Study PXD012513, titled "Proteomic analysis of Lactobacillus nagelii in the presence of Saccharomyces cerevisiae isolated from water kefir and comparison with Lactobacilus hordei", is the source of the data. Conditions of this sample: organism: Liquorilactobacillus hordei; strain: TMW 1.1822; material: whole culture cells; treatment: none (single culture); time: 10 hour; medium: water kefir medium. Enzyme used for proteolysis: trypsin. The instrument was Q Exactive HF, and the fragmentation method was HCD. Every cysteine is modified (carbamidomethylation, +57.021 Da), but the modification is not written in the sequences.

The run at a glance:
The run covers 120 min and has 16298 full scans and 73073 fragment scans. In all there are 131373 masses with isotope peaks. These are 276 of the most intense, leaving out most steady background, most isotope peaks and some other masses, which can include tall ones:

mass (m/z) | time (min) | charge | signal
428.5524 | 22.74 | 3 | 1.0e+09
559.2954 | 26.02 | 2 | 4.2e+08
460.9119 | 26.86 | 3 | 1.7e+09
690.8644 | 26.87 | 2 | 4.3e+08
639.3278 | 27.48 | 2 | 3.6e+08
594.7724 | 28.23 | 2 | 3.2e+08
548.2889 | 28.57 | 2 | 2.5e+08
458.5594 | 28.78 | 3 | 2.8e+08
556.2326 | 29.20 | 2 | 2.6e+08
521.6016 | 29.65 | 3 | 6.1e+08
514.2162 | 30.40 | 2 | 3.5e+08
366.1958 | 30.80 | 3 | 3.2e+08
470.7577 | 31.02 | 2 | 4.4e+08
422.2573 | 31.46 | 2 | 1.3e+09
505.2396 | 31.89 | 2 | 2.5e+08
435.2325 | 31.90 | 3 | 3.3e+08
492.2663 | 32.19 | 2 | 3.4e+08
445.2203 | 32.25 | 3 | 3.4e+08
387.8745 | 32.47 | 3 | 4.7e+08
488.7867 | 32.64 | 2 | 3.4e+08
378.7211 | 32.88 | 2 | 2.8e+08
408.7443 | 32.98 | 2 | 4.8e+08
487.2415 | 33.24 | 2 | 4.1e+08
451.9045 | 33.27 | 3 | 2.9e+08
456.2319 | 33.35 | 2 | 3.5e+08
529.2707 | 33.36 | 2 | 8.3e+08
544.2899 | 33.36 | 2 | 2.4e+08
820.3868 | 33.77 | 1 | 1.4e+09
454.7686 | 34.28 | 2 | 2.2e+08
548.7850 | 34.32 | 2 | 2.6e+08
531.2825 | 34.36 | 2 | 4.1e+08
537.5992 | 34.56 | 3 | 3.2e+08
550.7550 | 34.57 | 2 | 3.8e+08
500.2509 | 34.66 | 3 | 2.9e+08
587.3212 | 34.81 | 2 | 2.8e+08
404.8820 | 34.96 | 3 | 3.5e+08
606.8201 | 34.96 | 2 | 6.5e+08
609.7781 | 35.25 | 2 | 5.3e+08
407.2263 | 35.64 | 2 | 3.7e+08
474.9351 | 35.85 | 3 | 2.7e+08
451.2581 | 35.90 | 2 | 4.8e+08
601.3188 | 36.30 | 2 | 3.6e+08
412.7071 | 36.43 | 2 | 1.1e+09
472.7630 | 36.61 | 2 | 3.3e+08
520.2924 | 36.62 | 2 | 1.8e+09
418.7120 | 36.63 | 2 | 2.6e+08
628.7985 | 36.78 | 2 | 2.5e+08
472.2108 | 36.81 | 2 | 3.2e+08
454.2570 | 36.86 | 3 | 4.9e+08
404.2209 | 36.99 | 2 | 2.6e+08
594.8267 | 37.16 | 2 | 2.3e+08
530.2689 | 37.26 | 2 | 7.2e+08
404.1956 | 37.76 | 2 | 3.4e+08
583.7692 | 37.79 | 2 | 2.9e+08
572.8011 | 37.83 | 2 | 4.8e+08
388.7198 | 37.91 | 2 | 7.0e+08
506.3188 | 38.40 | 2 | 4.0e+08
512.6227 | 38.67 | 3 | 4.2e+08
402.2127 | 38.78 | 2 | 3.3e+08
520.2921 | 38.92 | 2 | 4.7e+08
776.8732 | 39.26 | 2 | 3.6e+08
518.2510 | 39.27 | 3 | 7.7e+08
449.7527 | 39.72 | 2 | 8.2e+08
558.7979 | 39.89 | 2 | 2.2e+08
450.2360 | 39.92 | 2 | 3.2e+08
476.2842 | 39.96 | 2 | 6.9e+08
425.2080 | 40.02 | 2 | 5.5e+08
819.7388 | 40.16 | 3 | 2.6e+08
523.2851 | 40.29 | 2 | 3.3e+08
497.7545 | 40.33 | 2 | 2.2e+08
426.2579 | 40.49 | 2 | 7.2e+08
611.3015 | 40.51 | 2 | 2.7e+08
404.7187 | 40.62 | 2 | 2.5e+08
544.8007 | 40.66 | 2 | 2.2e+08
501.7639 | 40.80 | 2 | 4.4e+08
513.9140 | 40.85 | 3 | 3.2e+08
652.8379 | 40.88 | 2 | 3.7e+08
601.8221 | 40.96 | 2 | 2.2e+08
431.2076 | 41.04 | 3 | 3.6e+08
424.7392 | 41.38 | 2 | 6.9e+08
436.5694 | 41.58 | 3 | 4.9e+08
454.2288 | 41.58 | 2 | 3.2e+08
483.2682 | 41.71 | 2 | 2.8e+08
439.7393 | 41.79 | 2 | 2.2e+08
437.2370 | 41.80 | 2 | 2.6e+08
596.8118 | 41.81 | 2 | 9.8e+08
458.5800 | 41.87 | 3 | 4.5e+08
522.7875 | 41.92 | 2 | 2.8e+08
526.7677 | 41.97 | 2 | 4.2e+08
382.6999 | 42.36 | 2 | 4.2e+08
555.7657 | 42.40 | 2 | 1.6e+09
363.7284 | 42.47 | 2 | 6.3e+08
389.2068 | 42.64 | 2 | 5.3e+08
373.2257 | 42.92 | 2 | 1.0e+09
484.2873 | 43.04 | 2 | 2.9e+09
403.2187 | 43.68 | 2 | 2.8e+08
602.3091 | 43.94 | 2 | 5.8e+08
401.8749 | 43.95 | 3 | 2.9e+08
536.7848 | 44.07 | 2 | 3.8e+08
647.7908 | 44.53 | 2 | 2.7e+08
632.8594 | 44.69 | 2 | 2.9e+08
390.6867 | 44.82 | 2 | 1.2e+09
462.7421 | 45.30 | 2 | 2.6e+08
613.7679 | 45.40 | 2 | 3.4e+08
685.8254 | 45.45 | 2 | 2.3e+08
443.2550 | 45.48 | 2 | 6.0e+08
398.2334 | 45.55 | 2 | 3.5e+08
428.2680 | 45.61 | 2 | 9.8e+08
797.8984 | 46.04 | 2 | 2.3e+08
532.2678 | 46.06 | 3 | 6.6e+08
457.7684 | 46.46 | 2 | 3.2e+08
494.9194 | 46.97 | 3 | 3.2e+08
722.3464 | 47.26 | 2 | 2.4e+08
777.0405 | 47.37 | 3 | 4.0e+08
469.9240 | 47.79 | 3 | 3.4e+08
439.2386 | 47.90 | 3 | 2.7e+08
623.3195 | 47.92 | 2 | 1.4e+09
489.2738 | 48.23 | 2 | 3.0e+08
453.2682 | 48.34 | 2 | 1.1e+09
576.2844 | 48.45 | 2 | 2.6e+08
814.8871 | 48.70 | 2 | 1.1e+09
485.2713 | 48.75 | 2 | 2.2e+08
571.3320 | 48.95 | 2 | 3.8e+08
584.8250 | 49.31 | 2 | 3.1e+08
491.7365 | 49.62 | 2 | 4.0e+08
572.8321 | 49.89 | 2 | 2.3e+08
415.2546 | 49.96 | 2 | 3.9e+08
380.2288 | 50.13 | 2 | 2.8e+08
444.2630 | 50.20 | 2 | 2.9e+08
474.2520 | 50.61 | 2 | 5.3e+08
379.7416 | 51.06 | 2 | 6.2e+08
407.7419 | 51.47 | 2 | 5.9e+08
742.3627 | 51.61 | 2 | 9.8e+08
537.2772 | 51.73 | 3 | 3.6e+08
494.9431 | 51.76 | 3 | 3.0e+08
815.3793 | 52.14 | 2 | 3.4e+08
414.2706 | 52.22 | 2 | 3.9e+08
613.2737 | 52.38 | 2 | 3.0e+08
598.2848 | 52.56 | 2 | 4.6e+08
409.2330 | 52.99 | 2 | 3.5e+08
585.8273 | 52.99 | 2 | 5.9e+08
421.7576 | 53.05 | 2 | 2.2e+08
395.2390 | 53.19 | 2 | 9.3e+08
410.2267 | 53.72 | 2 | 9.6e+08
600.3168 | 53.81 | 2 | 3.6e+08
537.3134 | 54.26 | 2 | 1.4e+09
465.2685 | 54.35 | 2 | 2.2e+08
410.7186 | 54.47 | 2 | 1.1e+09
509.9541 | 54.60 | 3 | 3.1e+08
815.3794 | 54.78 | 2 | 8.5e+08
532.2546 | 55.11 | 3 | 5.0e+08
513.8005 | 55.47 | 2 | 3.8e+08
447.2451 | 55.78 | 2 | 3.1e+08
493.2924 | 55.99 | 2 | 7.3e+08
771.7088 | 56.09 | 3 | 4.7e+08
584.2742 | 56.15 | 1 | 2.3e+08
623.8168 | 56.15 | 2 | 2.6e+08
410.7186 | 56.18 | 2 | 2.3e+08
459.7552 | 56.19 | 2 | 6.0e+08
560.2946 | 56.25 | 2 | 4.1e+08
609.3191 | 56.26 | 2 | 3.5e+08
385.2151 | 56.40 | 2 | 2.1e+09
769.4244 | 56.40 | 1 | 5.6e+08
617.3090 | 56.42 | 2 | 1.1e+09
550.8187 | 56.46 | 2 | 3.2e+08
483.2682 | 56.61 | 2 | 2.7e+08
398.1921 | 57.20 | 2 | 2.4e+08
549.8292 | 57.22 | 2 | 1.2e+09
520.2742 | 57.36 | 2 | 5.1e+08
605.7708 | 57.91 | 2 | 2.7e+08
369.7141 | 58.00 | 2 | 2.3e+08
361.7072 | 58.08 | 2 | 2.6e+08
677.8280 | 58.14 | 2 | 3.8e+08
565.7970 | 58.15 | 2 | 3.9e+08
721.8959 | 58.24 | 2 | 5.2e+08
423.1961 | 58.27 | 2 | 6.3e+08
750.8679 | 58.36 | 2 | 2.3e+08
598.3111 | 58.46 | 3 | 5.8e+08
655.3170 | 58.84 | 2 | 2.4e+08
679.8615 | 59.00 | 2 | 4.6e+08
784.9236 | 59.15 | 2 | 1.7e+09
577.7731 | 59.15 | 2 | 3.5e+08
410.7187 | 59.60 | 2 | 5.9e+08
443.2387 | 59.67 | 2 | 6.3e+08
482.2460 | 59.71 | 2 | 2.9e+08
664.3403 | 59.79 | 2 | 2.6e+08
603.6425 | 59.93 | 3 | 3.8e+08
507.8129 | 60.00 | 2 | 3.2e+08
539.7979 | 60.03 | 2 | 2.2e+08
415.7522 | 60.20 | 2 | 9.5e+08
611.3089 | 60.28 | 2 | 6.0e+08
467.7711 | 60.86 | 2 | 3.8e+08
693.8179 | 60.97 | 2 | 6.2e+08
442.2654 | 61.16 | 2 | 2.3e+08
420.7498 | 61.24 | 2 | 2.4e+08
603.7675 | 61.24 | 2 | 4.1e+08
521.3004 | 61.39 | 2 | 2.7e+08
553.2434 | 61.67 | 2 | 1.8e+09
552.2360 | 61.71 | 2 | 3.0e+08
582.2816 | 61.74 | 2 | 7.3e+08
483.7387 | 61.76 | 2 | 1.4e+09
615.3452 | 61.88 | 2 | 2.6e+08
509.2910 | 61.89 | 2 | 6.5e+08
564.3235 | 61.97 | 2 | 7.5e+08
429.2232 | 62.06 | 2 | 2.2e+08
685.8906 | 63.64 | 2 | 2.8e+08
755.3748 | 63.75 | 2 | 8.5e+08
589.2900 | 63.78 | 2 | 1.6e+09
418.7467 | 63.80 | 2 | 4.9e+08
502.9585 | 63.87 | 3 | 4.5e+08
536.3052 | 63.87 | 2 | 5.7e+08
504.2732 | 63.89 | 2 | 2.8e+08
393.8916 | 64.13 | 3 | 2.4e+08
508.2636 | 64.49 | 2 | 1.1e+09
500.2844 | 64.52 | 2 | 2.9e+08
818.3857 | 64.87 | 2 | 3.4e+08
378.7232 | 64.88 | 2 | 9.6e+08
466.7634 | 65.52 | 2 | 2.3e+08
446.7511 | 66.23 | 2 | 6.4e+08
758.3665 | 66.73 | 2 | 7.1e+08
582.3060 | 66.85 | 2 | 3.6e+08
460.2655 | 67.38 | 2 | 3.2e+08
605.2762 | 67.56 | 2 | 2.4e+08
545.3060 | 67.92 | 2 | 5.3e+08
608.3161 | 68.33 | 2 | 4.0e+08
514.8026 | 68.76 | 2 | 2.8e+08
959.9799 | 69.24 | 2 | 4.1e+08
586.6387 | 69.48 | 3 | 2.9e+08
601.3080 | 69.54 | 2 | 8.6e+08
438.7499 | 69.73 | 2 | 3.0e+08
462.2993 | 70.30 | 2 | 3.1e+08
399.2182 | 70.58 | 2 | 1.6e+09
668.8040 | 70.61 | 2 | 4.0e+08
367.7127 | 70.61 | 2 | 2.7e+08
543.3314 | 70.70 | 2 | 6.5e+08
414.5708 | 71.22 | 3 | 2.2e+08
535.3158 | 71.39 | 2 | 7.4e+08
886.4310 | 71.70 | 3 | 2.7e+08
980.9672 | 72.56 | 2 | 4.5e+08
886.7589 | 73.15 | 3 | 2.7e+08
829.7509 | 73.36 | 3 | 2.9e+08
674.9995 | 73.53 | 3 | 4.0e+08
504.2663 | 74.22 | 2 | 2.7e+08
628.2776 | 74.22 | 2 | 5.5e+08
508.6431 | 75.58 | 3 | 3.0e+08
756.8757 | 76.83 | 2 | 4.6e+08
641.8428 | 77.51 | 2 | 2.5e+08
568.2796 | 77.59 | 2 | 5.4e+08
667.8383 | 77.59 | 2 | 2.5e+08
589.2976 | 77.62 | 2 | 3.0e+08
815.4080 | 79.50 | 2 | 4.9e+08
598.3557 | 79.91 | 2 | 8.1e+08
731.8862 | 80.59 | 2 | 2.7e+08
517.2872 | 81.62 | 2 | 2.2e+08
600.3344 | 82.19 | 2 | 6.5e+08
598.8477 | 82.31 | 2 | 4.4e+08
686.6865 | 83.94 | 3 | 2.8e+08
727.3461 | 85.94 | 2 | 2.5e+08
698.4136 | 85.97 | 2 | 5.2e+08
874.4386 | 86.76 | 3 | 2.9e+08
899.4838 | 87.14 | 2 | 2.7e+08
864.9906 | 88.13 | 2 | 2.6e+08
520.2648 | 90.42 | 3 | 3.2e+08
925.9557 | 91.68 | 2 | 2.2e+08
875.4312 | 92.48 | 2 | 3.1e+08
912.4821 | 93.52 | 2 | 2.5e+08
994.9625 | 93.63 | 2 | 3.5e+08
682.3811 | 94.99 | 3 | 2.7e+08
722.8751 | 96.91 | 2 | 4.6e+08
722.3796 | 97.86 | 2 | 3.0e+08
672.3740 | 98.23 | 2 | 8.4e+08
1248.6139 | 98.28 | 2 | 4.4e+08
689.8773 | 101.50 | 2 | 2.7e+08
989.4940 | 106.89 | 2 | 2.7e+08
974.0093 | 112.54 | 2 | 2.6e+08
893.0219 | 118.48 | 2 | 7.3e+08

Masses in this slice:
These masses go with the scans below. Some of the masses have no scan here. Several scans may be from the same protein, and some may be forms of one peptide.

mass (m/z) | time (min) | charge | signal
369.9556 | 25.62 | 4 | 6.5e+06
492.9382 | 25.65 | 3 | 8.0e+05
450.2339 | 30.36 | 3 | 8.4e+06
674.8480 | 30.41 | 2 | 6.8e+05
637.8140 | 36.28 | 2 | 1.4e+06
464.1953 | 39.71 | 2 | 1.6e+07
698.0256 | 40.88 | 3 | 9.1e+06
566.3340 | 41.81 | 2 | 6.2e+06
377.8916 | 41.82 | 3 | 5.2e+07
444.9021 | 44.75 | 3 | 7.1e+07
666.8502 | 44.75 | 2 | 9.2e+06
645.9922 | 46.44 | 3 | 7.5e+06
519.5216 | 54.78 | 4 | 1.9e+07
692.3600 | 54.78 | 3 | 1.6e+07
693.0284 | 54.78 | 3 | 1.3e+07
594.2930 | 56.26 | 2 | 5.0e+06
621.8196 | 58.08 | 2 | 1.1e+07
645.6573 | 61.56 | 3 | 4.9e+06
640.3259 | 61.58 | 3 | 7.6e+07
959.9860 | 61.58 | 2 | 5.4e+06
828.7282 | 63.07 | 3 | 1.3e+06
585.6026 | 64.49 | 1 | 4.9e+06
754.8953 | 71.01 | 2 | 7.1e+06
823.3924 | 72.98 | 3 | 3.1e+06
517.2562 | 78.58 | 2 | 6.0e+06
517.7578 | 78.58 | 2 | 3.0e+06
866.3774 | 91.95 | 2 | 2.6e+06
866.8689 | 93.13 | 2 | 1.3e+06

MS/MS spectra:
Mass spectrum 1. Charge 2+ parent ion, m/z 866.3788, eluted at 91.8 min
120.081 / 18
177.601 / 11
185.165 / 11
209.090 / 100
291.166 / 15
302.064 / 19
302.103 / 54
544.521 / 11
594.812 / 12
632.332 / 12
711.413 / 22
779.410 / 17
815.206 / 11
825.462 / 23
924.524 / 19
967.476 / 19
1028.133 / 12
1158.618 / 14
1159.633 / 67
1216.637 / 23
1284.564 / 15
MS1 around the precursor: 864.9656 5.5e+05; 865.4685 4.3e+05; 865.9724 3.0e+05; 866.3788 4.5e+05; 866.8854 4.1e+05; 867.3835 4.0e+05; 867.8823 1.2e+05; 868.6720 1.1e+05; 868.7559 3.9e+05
Peak annotations:
m/z 120.081: imm F
m/z 291.166: y(3)
m/z 632.332: y(7)
m/z 779.410: y(8)
m/z 967.476: y(10)
m/z 1284.564: y(13)
Likeliest peptide: GNFEGMEGMFGNGLSGK
Estimated confidence: 0.90
Next best: n/a

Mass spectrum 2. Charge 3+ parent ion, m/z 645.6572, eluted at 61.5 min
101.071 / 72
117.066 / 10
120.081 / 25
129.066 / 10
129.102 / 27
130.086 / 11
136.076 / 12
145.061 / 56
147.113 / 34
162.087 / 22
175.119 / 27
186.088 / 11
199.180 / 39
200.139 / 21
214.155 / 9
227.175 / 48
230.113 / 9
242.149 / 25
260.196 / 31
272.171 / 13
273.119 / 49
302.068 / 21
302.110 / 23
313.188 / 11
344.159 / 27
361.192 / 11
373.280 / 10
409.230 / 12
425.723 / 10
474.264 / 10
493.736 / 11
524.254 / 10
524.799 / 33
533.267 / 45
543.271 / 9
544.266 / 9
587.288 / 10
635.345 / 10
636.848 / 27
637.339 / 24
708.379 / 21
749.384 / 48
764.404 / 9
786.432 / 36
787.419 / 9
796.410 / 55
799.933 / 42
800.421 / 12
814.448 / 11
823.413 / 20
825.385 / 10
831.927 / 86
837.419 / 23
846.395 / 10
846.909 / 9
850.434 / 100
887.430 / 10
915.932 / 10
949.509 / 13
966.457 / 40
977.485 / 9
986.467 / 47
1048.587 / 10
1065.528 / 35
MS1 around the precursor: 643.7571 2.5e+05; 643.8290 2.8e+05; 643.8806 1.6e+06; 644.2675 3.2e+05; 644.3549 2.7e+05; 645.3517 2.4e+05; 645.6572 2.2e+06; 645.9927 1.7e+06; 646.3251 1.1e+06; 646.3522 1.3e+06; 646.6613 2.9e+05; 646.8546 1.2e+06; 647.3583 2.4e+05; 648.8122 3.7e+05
Peak annotations:
m/z 101.071: imm Q
m/z 117.066: a(2)
m/z 129.102: y(1)-H2O
m/z 130.086: y(1)-NH3
m/z 145.061: b(2)
m/z 147.113: y(1)
m/z 186.088: int. GQ
m/z 260.196: y(2)
m/z 273.119: b(3)
m/z 344.159: b(4)
m/z 373.280: y(3)
m/z 425.723: y(7)++
m/z 493.736: b(10)++
m/z 543.271: b(11)++
m/z 587.288: b(6)
m/z 635.345: y(5)
m/z 749.384: y(6)
m/z 764.404: y(14)-CH4SO++
m/z 786.432: y(7)-CH4SO
m/z 796.410: y(14)++
m/z 799.933: y(15)-CH4SO++
m/z 823.413: y(15)-NH3++
m/z 831.927: y(15)++
m/z 850.434: y(7)
m/z 949.509: y(8)
m/z 986.467: b(10)
Likeliest peptide: SGQASRPTSNVTNM[+15.9949]DILK
Estimated confidence: 0.99
Next best: n/a
Probable co-eluting peptide: LLVEEAIDHPR/2 at m/z 646.35, with y(1) 175.119, b(2) 227.175, y(2) 272.171, y(3) 409.230, y(4) 524.254, y(5) 637.339, y(6) 708.379, y(7) 837.419, y(8) 966.457, y(9) 1065.528

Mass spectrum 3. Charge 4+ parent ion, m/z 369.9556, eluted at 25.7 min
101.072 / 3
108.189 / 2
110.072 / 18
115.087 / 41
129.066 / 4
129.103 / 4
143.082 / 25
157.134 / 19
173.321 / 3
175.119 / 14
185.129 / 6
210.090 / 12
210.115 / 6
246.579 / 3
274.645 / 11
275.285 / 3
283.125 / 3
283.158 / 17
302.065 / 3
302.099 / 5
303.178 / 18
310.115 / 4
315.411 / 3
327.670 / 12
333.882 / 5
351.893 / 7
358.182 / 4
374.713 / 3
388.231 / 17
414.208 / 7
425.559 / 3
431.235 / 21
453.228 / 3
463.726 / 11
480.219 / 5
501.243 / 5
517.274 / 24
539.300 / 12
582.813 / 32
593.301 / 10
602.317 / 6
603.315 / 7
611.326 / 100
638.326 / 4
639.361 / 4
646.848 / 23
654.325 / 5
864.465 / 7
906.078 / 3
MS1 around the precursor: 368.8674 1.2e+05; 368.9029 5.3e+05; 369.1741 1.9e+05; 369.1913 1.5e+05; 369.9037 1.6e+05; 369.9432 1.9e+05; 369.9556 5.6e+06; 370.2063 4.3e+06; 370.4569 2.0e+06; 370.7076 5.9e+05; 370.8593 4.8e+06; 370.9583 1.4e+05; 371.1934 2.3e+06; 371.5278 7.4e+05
Peak annotations:
m/z 101.072: int. AG-CO
m/z 110.072: imm H
m/z 115.087: int. AA-CO
m/z 129.066: int. AG
m/z 143.082: int. AA
m/z 157.134: a(2)
m/z 175.119: y(1)
m/z 185.129: b(2)
m/z 327.670: y(5)++
m/z 358.182: int. GSGR
m/z 388.231: y(3)
m/z 480.219: int. HEVN
m/z 517.274: y(4)
m/z 539.300: y(9)++
m/z 582.813: y(10)++
m/z 602.317: y(11)-H2O++
m/z 611.326: y(11)++
m/z 638.326: y(12)-NH3++
m/z 646.848: y(12)++
m/z 654.325: y(5)
m/z 864.465: y(7)
Likeliest peptide: IAAGSGRPIHEVNR
Estimated confidence: 0.99
Next best: n/a

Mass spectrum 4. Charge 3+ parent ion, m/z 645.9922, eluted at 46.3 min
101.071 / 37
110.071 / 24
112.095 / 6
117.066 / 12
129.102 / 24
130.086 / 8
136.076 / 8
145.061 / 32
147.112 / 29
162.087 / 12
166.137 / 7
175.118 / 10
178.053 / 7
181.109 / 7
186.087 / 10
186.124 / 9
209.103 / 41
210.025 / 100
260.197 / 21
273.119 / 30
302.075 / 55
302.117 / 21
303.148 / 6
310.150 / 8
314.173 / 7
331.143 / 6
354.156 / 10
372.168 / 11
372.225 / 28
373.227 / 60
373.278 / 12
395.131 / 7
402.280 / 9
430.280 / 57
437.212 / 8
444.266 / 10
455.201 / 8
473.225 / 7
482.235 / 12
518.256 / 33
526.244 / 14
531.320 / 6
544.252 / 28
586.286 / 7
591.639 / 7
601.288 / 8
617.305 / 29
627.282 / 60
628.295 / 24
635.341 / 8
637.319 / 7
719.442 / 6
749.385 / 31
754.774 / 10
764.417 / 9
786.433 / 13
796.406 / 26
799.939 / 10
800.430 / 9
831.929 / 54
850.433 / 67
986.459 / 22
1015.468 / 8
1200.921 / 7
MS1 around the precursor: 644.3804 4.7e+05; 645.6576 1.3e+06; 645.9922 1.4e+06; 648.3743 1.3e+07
Peak annotations:
m/z 101.071: imm Q
m/z 117.066: a(2)
m/z 129.102: y(1)-H2O
m/z 130.086: y(1)-NH3
m/z 145.061: b(2)
m/z 147.112: y(1)
m/z 260.197: y(2)
m/z 273.119: b(3)
m/z 373.278: y(3)
m/z 617.305: y(11)-H2O++
m/z 635.341: y(5)
m/z 749.385: y(6)
m/z 786.433: y(7)-CH4SO
m/z 796.406: y(14)++
m/z 831.929: y(15)++
m/z 850.433: y(7)
m/z 986.459: b(10)
Likeliest peptide: SGQASRPTSNVTNM[+15.9949]DILK picked at isotope +1
Estimated confidence: 0.99
Next best: n/a

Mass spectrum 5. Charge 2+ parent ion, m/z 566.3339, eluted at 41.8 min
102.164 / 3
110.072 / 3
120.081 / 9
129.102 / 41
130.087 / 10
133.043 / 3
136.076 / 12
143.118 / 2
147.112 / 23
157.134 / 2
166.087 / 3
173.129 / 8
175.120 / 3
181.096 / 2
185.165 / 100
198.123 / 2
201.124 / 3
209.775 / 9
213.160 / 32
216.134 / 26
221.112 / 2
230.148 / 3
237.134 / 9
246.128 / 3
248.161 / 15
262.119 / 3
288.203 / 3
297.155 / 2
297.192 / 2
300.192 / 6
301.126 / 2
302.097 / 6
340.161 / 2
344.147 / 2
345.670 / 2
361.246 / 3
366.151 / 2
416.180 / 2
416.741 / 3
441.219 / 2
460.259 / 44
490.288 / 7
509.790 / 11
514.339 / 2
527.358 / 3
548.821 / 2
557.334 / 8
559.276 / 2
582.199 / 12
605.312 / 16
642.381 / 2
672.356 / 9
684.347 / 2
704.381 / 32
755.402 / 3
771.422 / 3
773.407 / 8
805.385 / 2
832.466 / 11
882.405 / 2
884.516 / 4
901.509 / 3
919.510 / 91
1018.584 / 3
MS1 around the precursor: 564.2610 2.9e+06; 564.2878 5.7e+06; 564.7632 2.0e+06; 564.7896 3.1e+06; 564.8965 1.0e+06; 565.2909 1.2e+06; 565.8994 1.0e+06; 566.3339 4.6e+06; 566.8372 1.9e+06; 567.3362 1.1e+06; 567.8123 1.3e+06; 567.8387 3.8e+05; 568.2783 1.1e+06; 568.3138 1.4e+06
Peak annotations:
m/z 129.102: y(1)-H2O
m/z 130.087: y(1)-NH3
m/z 147.112: y(1)
m/z 185.165: a(2)
m/z 198.123: int. SK-H2O
m/z 213.160: b(2)
m/z 216.134: int. SK
m/z 230.148: y(2)-H2O
m/z 248.161: y(2)
m/z 300.192: b(3)
m/z 344.147: int. VDE
m/z 361.246: y(3)
m/z 416.741: y(7)++
m/z 460.259: y(8)++
m/z 490.288: y(4)
m/z 509.790: y(9)++
m/z 527.358: b(5)
m/z 557.334: precursor-H2O++
m/z 605.312: y(5)
m/z 642.381: b(6)
m/z 704.381: y(6)
m/z 771.422: b(7)
m/z 832.466: y(7)
m/z 884.516: b(8)
m/z 901.509: y(8)-H2O
m/z 919.510: y(8)
m/z 1018.584: y(9)
Likeliest peptide: LVSKVDELTK
Estimated confidence: 0.99
Next best: n/a

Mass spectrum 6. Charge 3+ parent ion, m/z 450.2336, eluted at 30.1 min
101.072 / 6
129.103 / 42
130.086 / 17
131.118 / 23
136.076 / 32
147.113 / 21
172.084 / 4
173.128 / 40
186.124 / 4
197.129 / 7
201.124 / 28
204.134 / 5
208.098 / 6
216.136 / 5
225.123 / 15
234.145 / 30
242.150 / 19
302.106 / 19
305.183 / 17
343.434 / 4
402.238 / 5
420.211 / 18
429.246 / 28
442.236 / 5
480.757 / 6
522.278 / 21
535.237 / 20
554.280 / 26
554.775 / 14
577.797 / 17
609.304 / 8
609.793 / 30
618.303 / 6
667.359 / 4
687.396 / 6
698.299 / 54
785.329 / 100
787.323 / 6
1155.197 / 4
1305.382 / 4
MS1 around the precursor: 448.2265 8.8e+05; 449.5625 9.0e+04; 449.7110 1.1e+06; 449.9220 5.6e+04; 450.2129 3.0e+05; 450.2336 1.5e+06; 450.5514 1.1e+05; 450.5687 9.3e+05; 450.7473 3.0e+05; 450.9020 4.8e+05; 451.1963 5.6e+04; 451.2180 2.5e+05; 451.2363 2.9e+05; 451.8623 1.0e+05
Peak annotations:
m/z 101.072: imm Q
m/z 129.103: y(1)-H2O
m/z 130.086: y(1)-NH3
m/z 147.113: y(1)
m/z 216.136: y(2)-H2O
m/z 225.123: b(2)-NH3
m/z 234.145: y(2)
m/z 242.150: b(2)
m/z 480.757: y(8)++
m/z 522.278: y(9)-CH4SO++
m/z 554.280: y(9)++
m/z 609.304: y(10)-H2O++
m/z 609.793: y(10)-NH3++
m/z 618.303: y(10)++
Likeliest peptide: LQM[+15.9949]ENDRLVSK
Estimated confidence: 0.99
Next best: n/a
Probable co-eluting peptide: ISYDDTGK/2 at m/z 449.71, with b(2) 201.124, y(2) 204.134, y(3) 305.183, y(4) 420.211, y(5) 535.237, y(6) 698.299, y(7) 785.329

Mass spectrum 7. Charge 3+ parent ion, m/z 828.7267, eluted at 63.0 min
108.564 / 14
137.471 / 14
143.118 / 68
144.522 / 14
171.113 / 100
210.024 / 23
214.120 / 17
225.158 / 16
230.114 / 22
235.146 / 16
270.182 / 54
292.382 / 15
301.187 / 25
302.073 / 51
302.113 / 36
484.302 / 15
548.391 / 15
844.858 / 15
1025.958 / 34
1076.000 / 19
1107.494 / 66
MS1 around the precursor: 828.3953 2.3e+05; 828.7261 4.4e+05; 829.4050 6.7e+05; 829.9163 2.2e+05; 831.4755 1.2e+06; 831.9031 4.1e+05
Peak annotations:
m/z 143.118: a(2)
m/z 171.113: b(2)
m/z 270.182: b(3)
m/z 1025.958: y(17)++
m/z 1107.494: y(18)++
Likeliest peptide: AVVYSM[+15.9949]TNEERENPNLFNPSR picked at isotope +1
Estimated confidence: 0.60
Next best: n/a

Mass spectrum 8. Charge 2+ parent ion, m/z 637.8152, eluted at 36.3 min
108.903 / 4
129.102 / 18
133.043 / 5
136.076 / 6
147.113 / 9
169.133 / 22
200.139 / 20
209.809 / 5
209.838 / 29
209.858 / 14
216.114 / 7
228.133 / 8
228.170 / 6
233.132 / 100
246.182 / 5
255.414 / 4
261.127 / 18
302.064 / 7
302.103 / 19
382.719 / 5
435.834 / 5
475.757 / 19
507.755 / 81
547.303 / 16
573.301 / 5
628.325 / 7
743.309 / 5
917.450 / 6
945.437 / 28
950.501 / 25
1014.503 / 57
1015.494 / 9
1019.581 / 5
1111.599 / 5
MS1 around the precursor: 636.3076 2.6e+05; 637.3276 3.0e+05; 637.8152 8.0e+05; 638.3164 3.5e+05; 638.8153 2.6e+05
Peak annotations:
m/z 129.102: y(1)-H2O
m/z 147.113: y(1)
m/z 228.170: y(2)-H2O
m/z 233.132: a(2)
m/z 246.182: y(2)
m/z 261.127: b(2)
m/z 475.757: y(10)-CH4SO++
m/z 507.755: y(10)++
m/z 917.450: y(9)
m/z 950.501: y(10)-CH4SO
m/z 1014.503: y(10)
Likeliest peptide: M[+15.9949]IPGM[+15.9949]ANNPAVK
Estimated confidence: 0.90
Next best: n/a

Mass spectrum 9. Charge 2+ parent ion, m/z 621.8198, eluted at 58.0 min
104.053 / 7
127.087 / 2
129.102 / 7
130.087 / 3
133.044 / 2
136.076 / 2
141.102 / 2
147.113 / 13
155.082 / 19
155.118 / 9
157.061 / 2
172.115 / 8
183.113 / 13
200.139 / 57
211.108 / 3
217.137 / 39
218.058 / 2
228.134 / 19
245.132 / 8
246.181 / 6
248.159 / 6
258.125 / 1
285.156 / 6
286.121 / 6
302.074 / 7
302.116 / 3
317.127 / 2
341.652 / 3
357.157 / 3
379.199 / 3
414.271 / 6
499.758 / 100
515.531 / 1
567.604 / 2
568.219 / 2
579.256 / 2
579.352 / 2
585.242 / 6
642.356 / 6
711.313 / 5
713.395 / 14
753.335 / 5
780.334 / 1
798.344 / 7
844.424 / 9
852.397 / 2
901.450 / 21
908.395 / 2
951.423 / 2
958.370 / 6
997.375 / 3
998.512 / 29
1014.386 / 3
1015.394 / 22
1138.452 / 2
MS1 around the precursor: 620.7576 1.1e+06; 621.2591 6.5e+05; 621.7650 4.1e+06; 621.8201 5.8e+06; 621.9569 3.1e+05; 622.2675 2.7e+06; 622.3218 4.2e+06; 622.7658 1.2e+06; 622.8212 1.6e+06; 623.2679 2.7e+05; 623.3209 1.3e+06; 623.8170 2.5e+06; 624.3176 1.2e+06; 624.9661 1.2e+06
Peak annotations:
m/z 104.053: imm M
m/z 127.087: int. PG-CO
m/z 129.102: y(1)-H2O
m/z 130.087: y(1)-NH3
m/z 147.113: y(1)
m/z 155.082: int. PG
m/z 217.137: a(2)
m/z 245.132: b(2)
m/z 246.181: y(2)
m/z 286.121: int. PGM
m/z 317.127: int. MAN
m/z 357.157: int. PGMA
m/z 414.271: y(4)
m/z 499.758: y(10)++
m/z 585.242: int. PGMANN
m/z 642.356: y(6)
m/z 713.395: y(7)
m/z 901.450: y(9)
m/z 998.512: y(10)
Likeliest peptide: MIPGMANNPAVK
Estimated confidence: 0.99
Next best: n/a

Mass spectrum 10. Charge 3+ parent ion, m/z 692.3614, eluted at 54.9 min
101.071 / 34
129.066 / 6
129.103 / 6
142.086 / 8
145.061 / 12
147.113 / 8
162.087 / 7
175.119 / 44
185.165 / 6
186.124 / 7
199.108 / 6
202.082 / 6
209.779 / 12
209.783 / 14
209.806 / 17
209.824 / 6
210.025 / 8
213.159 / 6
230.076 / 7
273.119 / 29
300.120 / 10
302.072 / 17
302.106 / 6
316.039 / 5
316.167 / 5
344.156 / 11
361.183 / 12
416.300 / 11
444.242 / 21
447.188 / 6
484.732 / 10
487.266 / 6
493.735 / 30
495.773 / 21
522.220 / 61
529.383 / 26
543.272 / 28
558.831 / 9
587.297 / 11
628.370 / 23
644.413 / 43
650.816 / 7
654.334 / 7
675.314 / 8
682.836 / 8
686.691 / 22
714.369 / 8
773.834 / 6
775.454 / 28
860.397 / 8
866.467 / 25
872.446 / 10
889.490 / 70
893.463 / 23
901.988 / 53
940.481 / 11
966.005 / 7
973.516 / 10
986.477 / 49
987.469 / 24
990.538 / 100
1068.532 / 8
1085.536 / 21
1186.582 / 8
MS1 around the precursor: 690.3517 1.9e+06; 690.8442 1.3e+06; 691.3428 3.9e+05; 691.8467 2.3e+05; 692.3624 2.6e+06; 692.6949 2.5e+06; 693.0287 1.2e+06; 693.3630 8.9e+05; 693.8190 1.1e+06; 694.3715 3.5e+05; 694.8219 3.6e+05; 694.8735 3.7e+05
Against scan 2, the neutral mass is about 140.11 Da heavier. Shared peaks include scan 2's b(2), b(3), b(4), b(6), b(10), b(10)++ and b(11)++. Moved by the same mass, divided by the ion's charge: scan 2's y(5) to 775.454 (y(6) here), y(6) to 889.490 (y(7) here), y(7) to 990.538 (y(8) here), y(7)++ to 495.773 (y(8)++ here), y(14)++ to 866.467 (y(15)++ here).
Peak annotations:
m/z 101.071: imm Q
m/z 145.061: b(2)
m/z 175.119: y(1)
m/z 199.108: int. PT
m/z 202.082: int. SN
m/z 273.119: b(3)
m/z 344.156: b(4)
m/z 416.300: y(3)
m/z 484.732: b(10)-H2O++
m/z 487.266: y(8)-NH3++
m/z 493.735: b(10)++
m/z 495.773: y(8)++
m/z 529.383: y(4)
m/z 543.272: b(11)++
m/z 587.297: b(6)
m/z 644.413: y(5)
m/z 650.816: b(13)++
m/z 686.691: precursor-NH3+++
m/z 775.454: y(6)
m/z 866.467: y(15)++
m/z 889.490: y(7)
m/z 893.463: y(16)-NH3++
m/z 901.988: y(16)++
m/z 966.005: y(17)++
m/z 973.516: y(8)-NH3
m/z 986.477: b(10)
m/z 990.538: y(8)
m/z 1085.536: b(11)
m/z 1186.582: b(12)
Likeliest peptide: SGQASRPTSNVTNMDILKR
Estimated confidence: 0.99
Next best: n/a

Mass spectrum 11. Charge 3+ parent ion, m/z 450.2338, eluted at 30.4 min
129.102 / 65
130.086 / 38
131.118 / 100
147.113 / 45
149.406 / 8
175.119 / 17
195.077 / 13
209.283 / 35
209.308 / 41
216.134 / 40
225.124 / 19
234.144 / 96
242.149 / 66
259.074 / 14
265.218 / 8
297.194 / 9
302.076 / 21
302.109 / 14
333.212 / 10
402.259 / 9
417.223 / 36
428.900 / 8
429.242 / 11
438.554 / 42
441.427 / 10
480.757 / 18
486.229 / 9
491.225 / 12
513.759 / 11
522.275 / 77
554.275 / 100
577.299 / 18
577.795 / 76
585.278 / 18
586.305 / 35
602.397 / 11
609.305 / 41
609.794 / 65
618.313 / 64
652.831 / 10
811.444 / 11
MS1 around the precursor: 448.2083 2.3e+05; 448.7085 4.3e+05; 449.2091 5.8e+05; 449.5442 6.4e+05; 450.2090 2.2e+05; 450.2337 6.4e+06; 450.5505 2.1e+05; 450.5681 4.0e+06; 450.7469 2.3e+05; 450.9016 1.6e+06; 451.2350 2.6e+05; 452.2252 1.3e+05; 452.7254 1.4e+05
Same precursor as scan 6 and at about the same time. Recurring here: that scan's b(2), y(1), y(2), y(8)++ and y(9)++.
Peak annotations:
m/z 129.102: y(1)-H2O
m/z 130.086: y(1)-NH3
m/z 147.113: y(1)
m/z 216.134: y(2)-H2O
m/z 225.124: b(2)-NH3
m/z 234.144: y(2)
m/z 242.149: b(2)
m/z 333.212: y(3)
m/z 428.900: precursor-CH4SO+++
m/z 480.757: y(8)++
m/z 522.275: y(9)-CH4SO++
m/z 554.275: y(9)++
m/z 602.397: y(5)
m/z 609.305: y(10)-H2O++
m/z 609.794: y(10)-NH3++
Likeliest peptide: LQM[+15.9949]ENDRLVSK
Estimated confidence: 0.99
Next best: n/a

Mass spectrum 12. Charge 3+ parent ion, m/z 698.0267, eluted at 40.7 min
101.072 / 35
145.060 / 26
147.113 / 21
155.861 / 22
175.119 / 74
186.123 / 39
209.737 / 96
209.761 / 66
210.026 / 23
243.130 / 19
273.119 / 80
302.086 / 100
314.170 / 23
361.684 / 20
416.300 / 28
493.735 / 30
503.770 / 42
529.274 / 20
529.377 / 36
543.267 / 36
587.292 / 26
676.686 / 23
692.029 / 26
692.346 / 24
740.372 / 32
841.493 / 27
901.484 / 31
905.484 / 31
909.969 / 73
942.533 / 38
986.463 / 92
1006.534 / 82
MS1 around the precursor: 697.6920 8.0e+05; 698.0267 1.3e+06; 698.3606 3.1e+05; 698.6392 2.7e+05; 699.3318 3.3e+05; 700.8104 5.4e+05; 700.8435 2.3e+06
Peak annotations:
m/z 101.072: imm Q
m/z 145.060: b(2)
m/z 175.119: y(1)
m/z 273.119: b(3)
m/z 416.300: y(3)
m/z 493.735: b(10)++
m/z 503.770: y(8)++
m/z 529.377: y(4)
m/z 543.267: b(11)++
m/z 587.292: b(6)
m/z 841.493: y(7)-CH4SO
m/z 905.484: y(7)
m/z 909.969: y(16)++
m/z 942.533: y(8)-CH4SO
m/z 986.463: b(10)
m/z 1006.534: y(8)
Likeliest peptide: SGQASRPTSNVTNM[+15.9949]DILKR picked at isotope +1
Estimated confidence: 0.99
Next best: n/a

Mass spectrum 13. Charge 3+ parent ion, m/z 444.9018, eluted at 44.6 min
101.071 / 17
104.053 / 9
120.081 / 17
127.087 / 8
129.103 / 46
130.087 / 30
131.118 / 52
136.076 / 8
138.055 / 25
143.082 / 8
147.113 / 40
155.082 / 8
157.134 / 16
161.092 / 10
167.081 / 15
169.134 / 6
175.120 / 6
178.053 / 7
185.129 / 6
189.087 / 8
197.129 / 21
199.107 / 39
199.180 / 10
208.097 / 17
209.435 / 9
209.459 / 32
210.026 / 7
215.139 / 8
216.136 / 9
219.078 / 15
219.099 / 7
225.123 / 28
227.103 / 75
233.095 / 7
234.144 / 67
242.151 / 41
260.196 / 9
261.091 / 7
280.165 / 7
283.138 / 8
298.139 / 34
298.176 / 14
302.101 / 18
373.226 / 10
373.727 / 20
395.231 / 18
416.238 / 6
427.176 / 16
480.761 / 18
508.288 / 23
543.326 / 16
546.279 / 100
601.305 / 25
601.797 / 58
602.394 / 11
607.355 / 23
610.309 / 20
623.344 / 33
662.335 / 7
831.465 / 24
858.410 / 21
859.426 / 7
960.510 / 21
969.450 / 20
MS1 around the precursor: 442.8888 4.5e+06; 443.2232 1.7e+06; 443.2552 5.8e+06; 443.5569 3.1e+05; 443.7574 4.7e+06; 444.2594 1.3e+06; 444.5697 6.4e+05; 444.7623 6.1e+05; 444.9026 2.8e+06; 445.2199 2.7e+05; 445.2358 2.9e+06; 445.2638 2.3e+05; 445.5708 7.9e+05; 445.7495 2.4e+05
Against scan 6, this peptide measures about 16.00 Da lighter. Recurring here: that scan's b(2), y(1), y(2) and y(8)++. Shifted by that mass, divided by the ion's charge: that scan's y(9)++ to 546.279, y(10)++ to 610.309.
Peak annotations:
m/z 101.071: imm Q
m/z 104.053: imm M
m/z 129.103: y(1)-H2O
m/z 130.087: y(1)-NH3
m/z 147.113: y(1)
m/z 215.139: y(4)-NH3++
m/z 216.136: y(2)-H2O
m/z 225.123: b(2)-NH3
m/z 234.144: y(2)
m/z 242.151: b(2)
m/z 416.238: y(7)++
m/z 480.761: y(8)++
m/z 546.279: y(9)++
m/z 601.305: y(10)-H2O++
m/z 601.797: y(10)-NH3++
m/z 602.394: y(5)
m/z 610.309: y(10)++
m/z 831.465: y(7)
m/z 960.510: y(8)
Likeliest peptide: LQMENDRLVSK
Estimated confidence: 0.99
Next best: n/a

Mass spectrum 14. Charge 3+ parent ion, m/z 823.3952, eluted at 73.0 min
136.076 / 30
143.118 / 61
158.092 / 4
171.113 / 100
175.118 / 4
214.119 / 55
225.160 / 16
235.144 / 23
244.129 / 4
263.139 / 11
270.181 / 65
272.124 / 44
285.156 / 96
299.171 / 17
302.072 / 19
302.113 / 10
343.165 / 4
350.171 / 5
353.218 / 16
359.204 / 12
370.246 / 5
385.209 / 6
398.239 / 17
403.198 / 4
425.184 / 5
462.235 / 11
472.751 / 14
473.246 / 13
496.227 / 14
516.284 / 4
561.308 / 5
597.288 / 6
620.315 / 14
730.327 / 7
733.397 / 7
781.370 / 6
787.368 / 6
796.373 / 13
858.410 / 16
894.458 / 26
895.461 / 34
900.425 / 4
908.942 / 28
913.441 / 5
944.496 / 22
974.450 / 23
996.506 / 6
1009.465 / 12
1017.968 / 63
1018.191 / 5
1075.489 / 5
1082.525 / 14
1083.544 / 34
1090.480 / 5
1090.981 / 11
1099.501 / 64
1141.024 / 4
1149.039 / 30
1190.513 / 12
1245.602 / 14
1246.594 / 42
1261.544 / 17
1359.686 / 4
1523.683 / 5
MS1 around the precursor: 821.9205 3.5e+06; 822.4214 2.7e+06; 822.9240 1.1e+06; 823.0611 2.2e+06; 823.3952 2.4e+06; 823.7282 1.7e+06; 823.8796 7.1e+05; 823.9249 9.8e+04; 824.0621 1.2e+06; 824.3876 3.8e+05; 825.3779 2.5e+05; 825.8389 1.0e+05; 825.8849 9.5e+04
Peak annotations:
m/z 136.076: imm Y
m/z 143.118: a(2)
m/z 158.092: y(1)-NH3
m/z 171.113: b(2)
m/z 175.118: y(1)
m/z 235.144: int. VY-CO
m/z 263.139: int. VY
m/z 270.181: b(3)
m/z 350.171: int. VYS
m/z 359.204: y(3)
m/z 472.751: y(8)++
m/z 473.246: y(4)
m/z 620.315: y(5)
m/z 733.397: y(6)
m/z 858.410: y(14)++
m/z 900.425: y(15)-NH3++
m/z 944.496: y(8)
m/z 974.450: y(16)++
m/z 1017.968: y(17)++
m/z 1090.981: y(18)-NH3++
m/z 1099.501: y(18)++
m/z 1149.039: y(19)++
m/z 1523.683: b(13)
Likeliest peptide: AVVYSMTNEERENPNLFNPSR picked at isotope +1
Estimated confidence: 0.99
Next best: n/a

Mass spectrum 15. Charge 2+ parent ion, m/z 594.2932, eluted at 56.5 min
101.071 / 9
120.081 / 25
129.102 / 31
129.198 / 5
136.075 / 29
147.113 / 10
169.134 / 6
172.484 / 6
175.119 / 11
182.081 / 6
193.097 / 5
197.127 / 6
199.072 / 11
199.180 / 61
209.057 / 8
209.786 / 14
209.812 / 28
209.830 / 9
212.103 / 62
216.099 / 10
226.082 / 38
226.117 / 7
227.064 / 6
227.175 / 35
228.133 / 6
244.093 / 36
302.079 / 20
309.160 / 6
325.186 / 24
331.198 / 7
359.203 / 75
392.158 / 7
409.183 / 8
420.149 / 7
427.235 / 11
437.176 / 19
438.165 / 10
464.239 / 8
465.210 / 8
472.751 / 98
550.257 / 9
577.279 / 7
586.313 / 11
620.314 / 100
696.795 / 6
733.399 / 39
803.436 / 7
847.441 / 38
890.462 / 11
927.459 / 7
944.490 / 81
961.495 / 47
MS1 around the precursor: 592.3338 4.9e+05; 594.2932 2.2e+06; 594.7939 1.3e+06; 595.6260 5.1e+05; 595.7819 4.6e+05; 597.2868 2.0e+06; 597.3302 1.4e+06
Peak annotations:
m/z 120.081: imm F
m/z 175.119: y(1)
m/z 212.103: int. NP
m/z 216.099: a(2)
m/z 226.082: b(2)-H2O
m/z 227.064: b(2)-NH3
m/z 228.133: int. NL
m/z 244.093: b(2)
m/z 325.186: int. PNL
m/z 359.203: y(3)
m/z 437.176: b(4)-H2O
m/z 438.165: b(4)-NH3
m/z 464.239: y(8)-NH3++
m/z 472.751: y(8)++
m/z 550.257: b(5)-H2O
m/z 620.314: y(5)
m/z 733.399: y(6)
m/z 847.441: y(7)
m/z 927.459: y(8)-NH3
m/z 944.490: y(8)
Likeliest peptide: ENPNLFNPSR
Estimated confidence: 0.99
Next best: n/a

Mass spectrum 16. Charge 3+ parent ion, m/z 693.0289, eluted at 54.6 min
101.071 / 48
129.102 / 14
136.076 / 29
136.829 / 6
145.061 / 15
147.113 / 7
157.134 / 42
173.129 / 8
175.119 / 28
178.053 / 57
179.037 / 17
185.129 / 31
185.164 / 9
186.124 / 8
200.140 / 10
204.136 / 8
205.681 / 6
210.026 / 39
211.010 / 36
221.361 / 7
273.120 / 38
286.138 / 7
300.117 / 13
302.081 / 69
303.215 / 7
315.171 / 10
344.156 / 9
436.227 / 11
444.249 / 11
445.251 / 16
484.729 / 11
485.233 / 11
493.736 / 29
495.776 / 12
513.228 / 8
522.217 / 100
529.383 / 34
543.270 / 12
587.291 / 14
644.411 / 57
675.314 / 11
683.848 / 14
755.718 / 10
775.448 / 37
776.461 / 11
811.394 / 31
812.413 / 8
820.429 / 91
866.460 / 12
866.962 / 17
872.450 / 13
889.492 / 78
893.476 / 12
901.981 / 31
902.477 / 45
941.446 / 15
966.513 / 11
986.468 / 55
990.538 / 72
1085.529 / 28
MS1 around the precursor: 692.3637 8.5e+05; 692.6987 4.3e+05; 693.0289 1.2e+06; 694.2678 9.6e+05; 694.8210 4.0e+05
Peak annotations:
m/z 101.071: imm Q
m/z 145.061: b(2)
m/z 175.119: y(1)
m/z 200.140: y(3)-NH3++
m/z 273.120: b(3)
m/z 286.138: int. PTS
m/z 303.215: y(2)
m/z 344.156: b(4)
m/z 445.251: y(7)++
m/z 484.729: b(10)-H2O++
m/z 485.233: b(10)-H2O++ isotope
m/z 493.736: b(10)++
m/z 495.776: y(8)++
m/z 529.383: y(4)
m/z 543.270: b(11)++
m/z 587.291: b(6)
m/z 644.411: y(5)
m/z 775.448: y(6)
m/z 866.460: y(15)++
m/z 866.962: y(15)++ isotope
m/z 889.492: y(7)
m/z 893.476: y(16)-NH3++
m/z 901.981: y(16)++
m/z 902.477: y(16)++ isotope
m/z 986.468: b(10)
m/z 990.538: y(8)
m/z 1085.529: b(11)
Likeliest peptide: SGQASRPTSNVTNMDILKR picked at isotope +2
Estimated confidence: 0.99
Next best: n/a

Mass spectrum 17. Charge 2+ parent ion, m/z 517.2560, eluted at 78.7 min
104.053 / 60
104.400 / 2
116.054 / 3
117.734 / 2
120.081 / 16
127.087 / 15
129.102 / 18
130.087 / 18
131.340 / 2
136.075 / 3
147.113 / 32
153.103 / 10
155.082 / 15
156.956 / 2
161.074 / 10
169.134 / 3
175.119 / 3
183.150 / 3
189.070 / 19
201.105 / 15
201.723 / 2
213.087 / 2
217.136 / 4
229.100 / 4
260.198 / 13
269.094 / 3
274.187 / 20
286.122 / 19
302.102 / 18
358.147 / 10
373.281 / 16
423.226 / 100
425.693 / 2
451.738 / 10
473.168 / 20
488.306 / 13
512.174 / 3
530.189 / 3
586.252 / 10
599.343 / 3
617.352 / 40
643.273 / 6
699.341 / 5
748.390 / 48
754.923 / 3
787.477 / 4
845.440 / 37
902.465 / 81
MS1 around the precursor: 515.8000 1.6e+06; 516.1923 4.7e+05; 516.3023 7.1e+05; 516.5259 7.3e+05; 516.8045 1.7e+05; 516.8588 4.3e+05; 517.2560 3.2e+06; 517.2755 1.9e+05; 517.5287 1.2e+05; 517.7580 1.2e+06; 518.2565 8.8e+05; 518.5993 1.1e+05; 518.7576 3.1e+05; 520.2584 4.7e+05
Peak annotations:
m/z 104.053: imm M
m/z 127.087: int. GP-CO
m/z 129.102: y(1)-H2O
m/z 130.087: y(1)-NH3
m/z 147.113: y(1)
m/z 155.082: int. GP
m/z 161.074: a(2)
m/z 189.070: b(2)
m/z 201.105: int. PM-CO
m/z 229.100: int. PM
m/z 260.198: y(2)
m/z 286.122: b(3)
m/z 373.281: y(3)
m/z 423.226: y(7)++
m/z 451.738: y(8)++
m/z 473.168: int. PMED
m/z 488.306: y(4)
m/z 586.252: int. PMEDI
m/z 599.343: y(5)-H2O
m/z 617.352: y(5)
m/z 699.341: int. PMEDIL
m/z 748.390: y(6)
m/z 845.440: y(7)
m/z 902.465: y(8)
Likeliest peptide: MGPMEDILK
Estimated confidence: 0.99
Next best: n/a

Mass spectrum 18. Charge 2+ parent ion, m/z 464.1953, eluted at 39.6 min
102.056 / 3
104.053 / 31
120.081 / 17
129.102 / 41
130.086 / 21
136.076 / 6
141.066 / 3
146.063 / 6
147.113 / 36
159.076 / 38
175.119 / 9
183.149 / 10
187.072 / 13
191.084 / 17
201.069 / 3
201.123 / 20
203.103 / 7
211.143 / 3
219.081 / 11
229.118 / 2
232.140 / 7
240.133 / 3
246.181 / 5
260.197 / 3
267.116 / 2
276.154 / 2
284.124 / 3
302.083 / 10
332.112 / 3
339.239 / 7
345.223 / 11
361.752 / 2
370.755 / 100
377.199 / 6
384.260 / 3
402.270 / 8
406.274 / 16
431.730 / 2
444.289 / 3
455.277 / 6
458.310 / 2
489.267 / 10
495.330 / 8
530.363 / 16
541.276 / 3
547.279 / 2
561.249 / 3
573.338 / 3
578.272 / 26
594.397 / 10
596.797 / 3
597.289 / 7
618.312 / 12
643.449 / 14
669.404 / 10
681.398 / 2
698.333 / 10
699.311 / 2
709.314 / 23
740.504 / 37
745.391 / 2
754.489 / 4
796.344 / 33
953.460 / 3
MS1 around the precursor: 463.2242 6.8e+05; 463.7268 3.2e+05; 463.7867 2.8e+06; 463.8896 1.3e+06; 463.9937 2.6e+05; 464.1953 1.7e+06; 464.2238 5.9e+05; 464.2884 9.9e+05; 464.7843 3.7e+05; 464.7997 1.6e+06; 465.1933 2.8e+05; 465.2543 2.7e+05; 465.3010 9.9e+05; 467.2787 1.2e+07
Peak annotations:
m/z 104.053: imm M
m/z 175.119: y(1)
m/z 191.084: a(2)
m/z 201.069: b(2)-H2O
m/z 219.081: b(2)
m/z 332.112: b(3)-H2O
m/z 377.199: y(3)
m/z 561.249: y(5)-NH3
m/z 578.272: y(5)
m/z 709.314: y(6)
m/z 796.344: y(7)
Likeliest peptide: MSMNSMAR
Estimated confidence: 0.99
Next best: n/a

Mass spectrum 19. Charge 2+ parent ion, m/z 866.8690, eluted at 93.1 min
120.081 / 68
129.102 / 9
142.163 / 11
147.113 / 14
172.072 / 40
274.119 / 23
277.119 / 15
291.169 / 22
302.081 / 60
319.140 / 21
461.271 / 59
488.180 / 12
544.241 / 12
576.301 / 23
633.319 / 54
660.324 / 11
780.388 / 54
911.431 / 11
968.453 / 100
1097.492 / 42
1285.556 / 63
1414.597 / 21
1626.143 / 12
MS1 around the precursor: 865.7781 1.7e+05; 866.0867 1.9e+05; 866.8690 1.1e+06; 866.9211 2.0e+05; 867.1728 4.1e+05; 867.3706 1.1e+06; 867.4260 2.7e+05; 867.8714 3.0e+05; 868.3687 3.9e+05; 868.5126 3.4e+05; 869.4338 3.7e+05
Relative to scan 1, the neutral mass is about 0.98 Da heavier. The peaks in common include that scan's y(3). Shifted by that mass: that scan's y(7) to 633.319, y(8) to 780.388, y(10) to 968.453, y(13) to 1285.556.
Peak annotations:
m/z 120.081: imm F
m/z 129.102: y(1)-H2O
m/z 147.113: y(1)
m/z 172.072: b(2)
m/z 277.119: int. FE
m/z 291.169: y(3)
m/z 319.140: b(3)
m/z 461.271: y(5)
m/z 488.180: b(5)-NH3
m/z 576.301: y(6)
m/z 633.319: y(7)
m/z 780.388: y(8)
m/z 911.431: y(9)
m/z 968.453: y(10)
m/z 1097.492: y(11)
m/z 1285.556: y(13)
m/z 1414.597: y(14)
Likeliest peptide: GNFEGMEGMFGN[+0.9840]GLSGK
Estimated confidence: 0.99
Next best: n/a

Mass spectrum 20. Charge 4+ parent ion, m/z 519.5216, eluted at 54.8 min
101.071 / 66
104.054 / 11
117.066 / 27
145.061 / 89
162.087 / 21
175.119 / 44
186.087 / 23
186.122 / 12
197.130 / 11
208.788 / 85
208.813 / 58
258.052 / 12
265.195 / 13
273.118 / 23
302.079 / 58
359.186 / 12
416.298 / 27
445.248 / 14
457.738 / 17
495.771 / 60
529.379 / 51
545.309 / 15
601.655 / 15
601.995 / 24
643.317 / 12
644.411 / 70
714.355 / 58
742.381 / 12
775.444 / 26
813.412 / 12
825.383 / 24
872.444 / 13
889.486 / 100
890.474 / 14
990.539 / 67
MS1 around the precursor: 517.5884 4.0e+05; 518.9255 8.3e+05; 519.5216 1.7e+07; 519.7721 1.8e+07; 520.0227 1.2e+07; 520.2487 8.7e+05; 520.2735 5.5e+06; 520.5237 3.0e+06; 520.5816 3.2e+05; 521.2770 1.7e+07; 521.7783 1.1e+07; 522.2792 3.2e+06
Same neutral mass as scan 10, in a different charge state and at about the same time. Recurring here: that scan's y(1), y(3), y(4), y(5), y(6), y(7), y(8) and y(8)++.
Peak annotations:
m/z 101.071: imm Q
m/z 104.054: imm M
m/z 117.066: a(2)
m/z 145.061: b(2)
m/z 175.119: y(1)
m/z 186.087: int. GQ
m/z 265.195: y(4)++
m/z 273.118: b(3)
m/z 416.298: y(3)
m/z 445.248: y(7)++
m/z 495.771: y(8)++
m/z 529.379: y(4)
m/z 545.309: y(9)++
m/z 601.655: y(16)+++
m/z 601.995: y(16)+++ isotope
m/z 644.411: y(5)
m/z 775.444: y(6)
m/z 889.486: y(7)
m/z 990.539: y(8)
Likeliest peptide: SGQASRPTSNVTNMDILKR
Estimated confidence: 0.99
Next best: n/a

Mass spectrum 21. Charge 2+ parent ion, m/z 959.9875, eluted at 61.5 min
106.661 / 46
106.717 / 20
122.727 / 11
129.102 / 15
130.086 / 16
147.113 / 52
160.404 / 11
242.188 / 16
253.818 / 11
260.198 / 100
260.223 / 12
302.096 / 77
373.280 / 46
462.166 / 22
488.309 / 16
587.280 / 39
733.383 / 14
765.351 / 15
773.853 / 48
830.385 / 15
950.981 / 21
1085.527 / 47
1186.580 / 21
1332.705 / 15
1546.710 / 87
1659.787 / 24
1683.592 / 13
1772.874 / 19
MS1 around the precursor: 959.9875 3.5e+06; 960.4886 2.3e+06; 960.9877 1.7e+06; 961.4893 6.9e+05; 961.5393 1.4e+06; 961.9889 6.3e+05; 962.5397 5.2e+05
Compared with scan 2, the neutral mass is about 15.99 Da lighter. Recurring here: that scan's b(6), y(1), y(2) and y(3). Moved by the same mass: that scan's y(6) to 733.383.
Peak annotations:
m/z 129.102: y(1)-H2O
m/z 130.086: y(1)-NH3
m/z 147.113: y(1)
m/z 242.188: y(2)-H2O
m/z 260.198: y(2)
m/z 373.280: y(3)
m/z 462.166: int. TNMD
m/z 488.309: y(4)
m/z 587.280: b(6)
m/z 733.383: y(6)
m/z 765.351: b(15)-NH3++
m/z 773.853: b(15)++
m/z 830.385: b(16)++
m/z 950.981: precursor-H2O++
m/z 1085.527: b(11)
m/z 1186.580: b(12)
m/z 1332.705: y(12)
m/z 1546.710: b(15)
m/z 1659.787: b(16)
m/z 1772.874: b(17)
Likeliest peptide: SGQASRPTSNVTNMDILK
Estimated confidence: 0.90
Next best: n/a

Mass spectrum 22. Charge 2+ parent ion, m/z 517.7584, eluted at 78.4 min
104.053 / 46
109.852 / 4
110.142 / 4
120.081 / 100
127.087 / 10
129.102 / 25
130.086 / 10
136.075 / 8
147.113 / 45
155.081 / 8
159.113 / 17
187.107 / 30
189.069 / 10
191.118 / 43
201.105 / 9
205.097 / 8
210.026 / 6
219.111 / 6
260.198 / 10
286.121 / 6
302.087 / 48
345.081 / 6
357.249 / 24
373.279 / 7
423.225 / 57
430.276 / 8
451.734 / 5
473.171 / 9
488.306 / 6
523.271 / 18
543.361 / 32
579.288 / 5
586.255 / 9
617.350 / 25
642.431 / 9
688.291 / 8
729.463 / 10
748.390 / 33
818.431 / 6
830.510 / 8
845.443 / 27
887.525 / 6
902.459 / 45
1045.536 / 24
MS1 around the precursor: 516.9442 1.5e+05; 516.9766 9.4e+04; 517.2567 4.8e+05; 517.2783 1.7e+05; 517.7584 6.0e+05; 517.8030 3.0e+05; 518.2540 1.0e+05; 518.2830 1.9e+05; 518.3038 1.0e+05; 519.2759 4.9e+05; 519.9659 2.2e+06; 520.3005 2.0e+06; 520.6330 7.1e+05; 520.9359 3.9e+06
Peak annotations:
m/z 104.053: imm M
m/z 129.102: y(1)-H2O
m/z 130.086: y(1)-NH3
m/z 147.113: y(1)
m/z 189.069: b(2)
m/z 260.198: y(2)
m/z 286.121: b(3)
m/z 373.279: y(3)
m/z 423.225: y(7)++
m/z 451.734: y(8)++
m/z 473.171: int. PMED
m/z 488.306: y(4)
m/z 586.255: int. PMEDI
m/z 617.350: y(5)
m/z 748.390: y(6)
m/z 845.443: y(7)
m/z 902.459: y(8)
Likeliest peptide: MGPMEDILK picked at isotope +1
Estimated confidence: 0.99
Next best: n/a

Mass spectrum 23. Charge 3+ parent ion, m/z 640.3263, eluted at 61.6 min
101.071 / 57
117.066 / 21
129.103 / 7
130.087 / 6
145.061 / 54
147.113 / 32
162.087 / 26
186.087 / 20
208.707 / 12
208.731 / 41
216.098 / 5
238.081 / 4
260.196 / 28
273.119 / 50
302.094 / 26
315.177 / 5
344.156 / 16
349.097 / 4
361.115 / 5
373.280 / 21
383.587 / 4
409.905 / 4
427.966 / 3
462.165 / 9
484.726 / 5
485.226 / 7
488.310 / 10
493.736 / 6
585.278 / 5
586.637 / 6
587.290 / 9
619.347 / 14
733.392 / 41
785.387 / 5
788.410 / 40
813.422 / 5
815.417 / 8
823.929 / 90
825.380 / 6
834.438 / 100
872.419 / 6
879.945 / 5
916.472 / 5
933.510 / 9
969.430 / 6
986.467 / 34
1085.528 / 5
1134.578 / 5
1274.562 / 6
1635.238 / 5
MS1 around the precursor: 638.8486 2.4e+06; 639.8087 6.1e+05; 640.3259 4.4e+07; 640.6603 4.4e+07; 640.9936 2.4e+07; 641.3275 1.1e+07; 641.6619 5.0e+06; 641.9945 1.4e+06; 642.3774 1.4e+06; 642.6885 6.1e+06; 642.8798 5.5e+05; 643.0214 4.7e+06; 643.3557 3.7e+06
The same neutral mass as scan 21, at another charge and at about the same time. Shared peaks include that scan's b(6), b(11), y(1), y(2), y(3), y(4) and y(6).
Peak annotations:
m/z 101.071: imm Q
m/z 117.066: a(2)
m/z 129.103: y(1)-H2O
m/z 130.087: y(1)-NH3
m/z 145.061: b(2)
m/z 147.113: y(1)
m/z 186.087: int. GQ
m/z 216.098: int. TN
m/z 260.196: y(2)
m/z 273.119: b(3)
m/z 315.177: int. ASR
m/z 344.156: b(4)
m/z 361.115: int. NMD
m/z 373.280: y(3)
m/z 462.165: int. TNMD
m/z 484.726: b(10)-H2O++
m/z 485.226: b(10)-NH3++
m/z 488.310: y(4)
m/z 493.736: b(10)++
m/z 585.278: b(12)-NH3++
m/z 587.290: b(6)
m/z 619.347: y(5)
m/z 733.392: y(6)
m/z 785.387: b(8)
m/z 788.410: y(14)++
m/z 815.417: y(15)-NH3++
m/z 823.929: y(15)++
m/z 834.438: y(7)
m/z 872.419: b(9)
m/z 916.472: y(17)++
m/z 933.510: y(8)
m/z 969.430: b(10)-NH3
m/z 986.467: b(10)
m/z 1085.528: b(11)
m/z 1134.578: y(10)
Likeliest peptide: SGQASRPTSNVTNMDILK
Estimated confidence: 0.99
Next best: n/a

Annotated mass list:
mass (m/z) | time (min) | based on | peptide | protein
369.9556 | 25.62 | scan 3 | IAAGSGRPIHEVNR | ffh
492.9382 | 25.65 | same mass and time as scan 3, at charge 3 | IAAGSGRPIHEVNR | ffh
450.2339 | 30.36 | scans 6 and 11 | LQM[+15.9949]ENDRLVSK | gpsB
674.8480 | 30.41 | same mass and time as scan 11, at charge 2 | LQM[+15.9949]ENDRLVSK | gpsB
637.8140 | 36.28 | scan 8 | M[+15.9949]IPGM[+15.9949]ANNPAVK | ffh
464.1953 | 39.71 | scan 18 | MSMNSMAR | ffh
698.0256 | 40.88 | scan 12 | SGQASRPTSNVTNM[+15.9949]DILKR picked at isotope +1 | gpsB
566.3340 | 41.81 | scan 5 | LVSKVDELTK | gpsB
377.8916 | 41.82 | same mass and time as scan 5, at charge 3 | LVSKVDELTK | gpsB
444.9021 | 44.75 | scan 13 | LQMENDRLVSK | gpsB
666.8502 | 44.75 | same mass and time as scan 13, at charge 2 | LQMENDRLVSK | gpsB
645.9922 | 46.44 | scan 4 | SGQASRPTSNVTNM[+15.9949]DILK picked at isotope +1 | gpsB
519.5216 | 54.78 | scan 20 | SGQASRPTSNVTNMDILKR | gpsB
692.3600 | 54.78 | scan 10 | SGQASRPTSNVTNMDILKR | gpsB
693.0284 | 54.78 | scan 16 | SGQASRPTSNVTNMDILKR picked at isotope +2 | gpsB
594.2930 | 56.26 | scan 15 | ENPNLFNPSR | ffh
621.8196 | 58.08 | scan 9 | MIPGMANNPAVK | ffh
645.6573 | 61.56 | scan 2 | SGQASRPTSNVTNM[+15.9949]DILK | gpsB
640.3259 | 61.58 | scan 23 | SGQASRPTSNVTNMDILK | gpsB
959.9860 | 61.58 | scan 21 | SGQASRPTSNVTNMDILK | gpsB
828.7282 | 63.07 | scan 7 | AVVYSM[+15.9949]TNEERENPNLFNPSR picked at isotope +1 (uncertain) | ffh, if the peptide is right
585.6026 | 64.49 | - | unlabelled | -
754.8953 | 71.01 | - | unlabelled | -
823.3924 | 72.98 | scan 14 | AVVYSMTNEERENPNLFNPSR picked at isotope +1 | ffh
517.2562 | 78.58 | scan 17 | MGPMEDILK | ffh
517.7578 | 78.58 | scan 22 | MGPMEDILK picked at isotope +1 | ffh
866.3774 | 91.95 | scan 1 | GNFEGMEGMFGNGLSGK | ffh
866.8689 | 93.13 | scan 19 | GNFEGMEGMFGN[+0.9840]GLSGK | ffh

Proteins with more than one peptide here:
- Scans 1, 3, 8, 9, 14, 15, 17, 18, 19 and 22: 7 peptides of Signal recognition particle protein (ffh, A0A3Q8CKH7, Liquorilactobacillus hordei). These scans cover residues 344-364, 378-398, 402-415, 433-449 and 453-460 of its 477 residues. Scan 7 may belong here too.
- Scans 2, 4, 5, 6, 10, 11, 12, 13, 16, 20, 21 and 23: 4 peptides of Cell cycle protein GpsB (gpsB, A0A3Q8C9V1, Liquorilactobacillus hordei). These scans cover residues 49-65 and 72-90 of its 113 residues.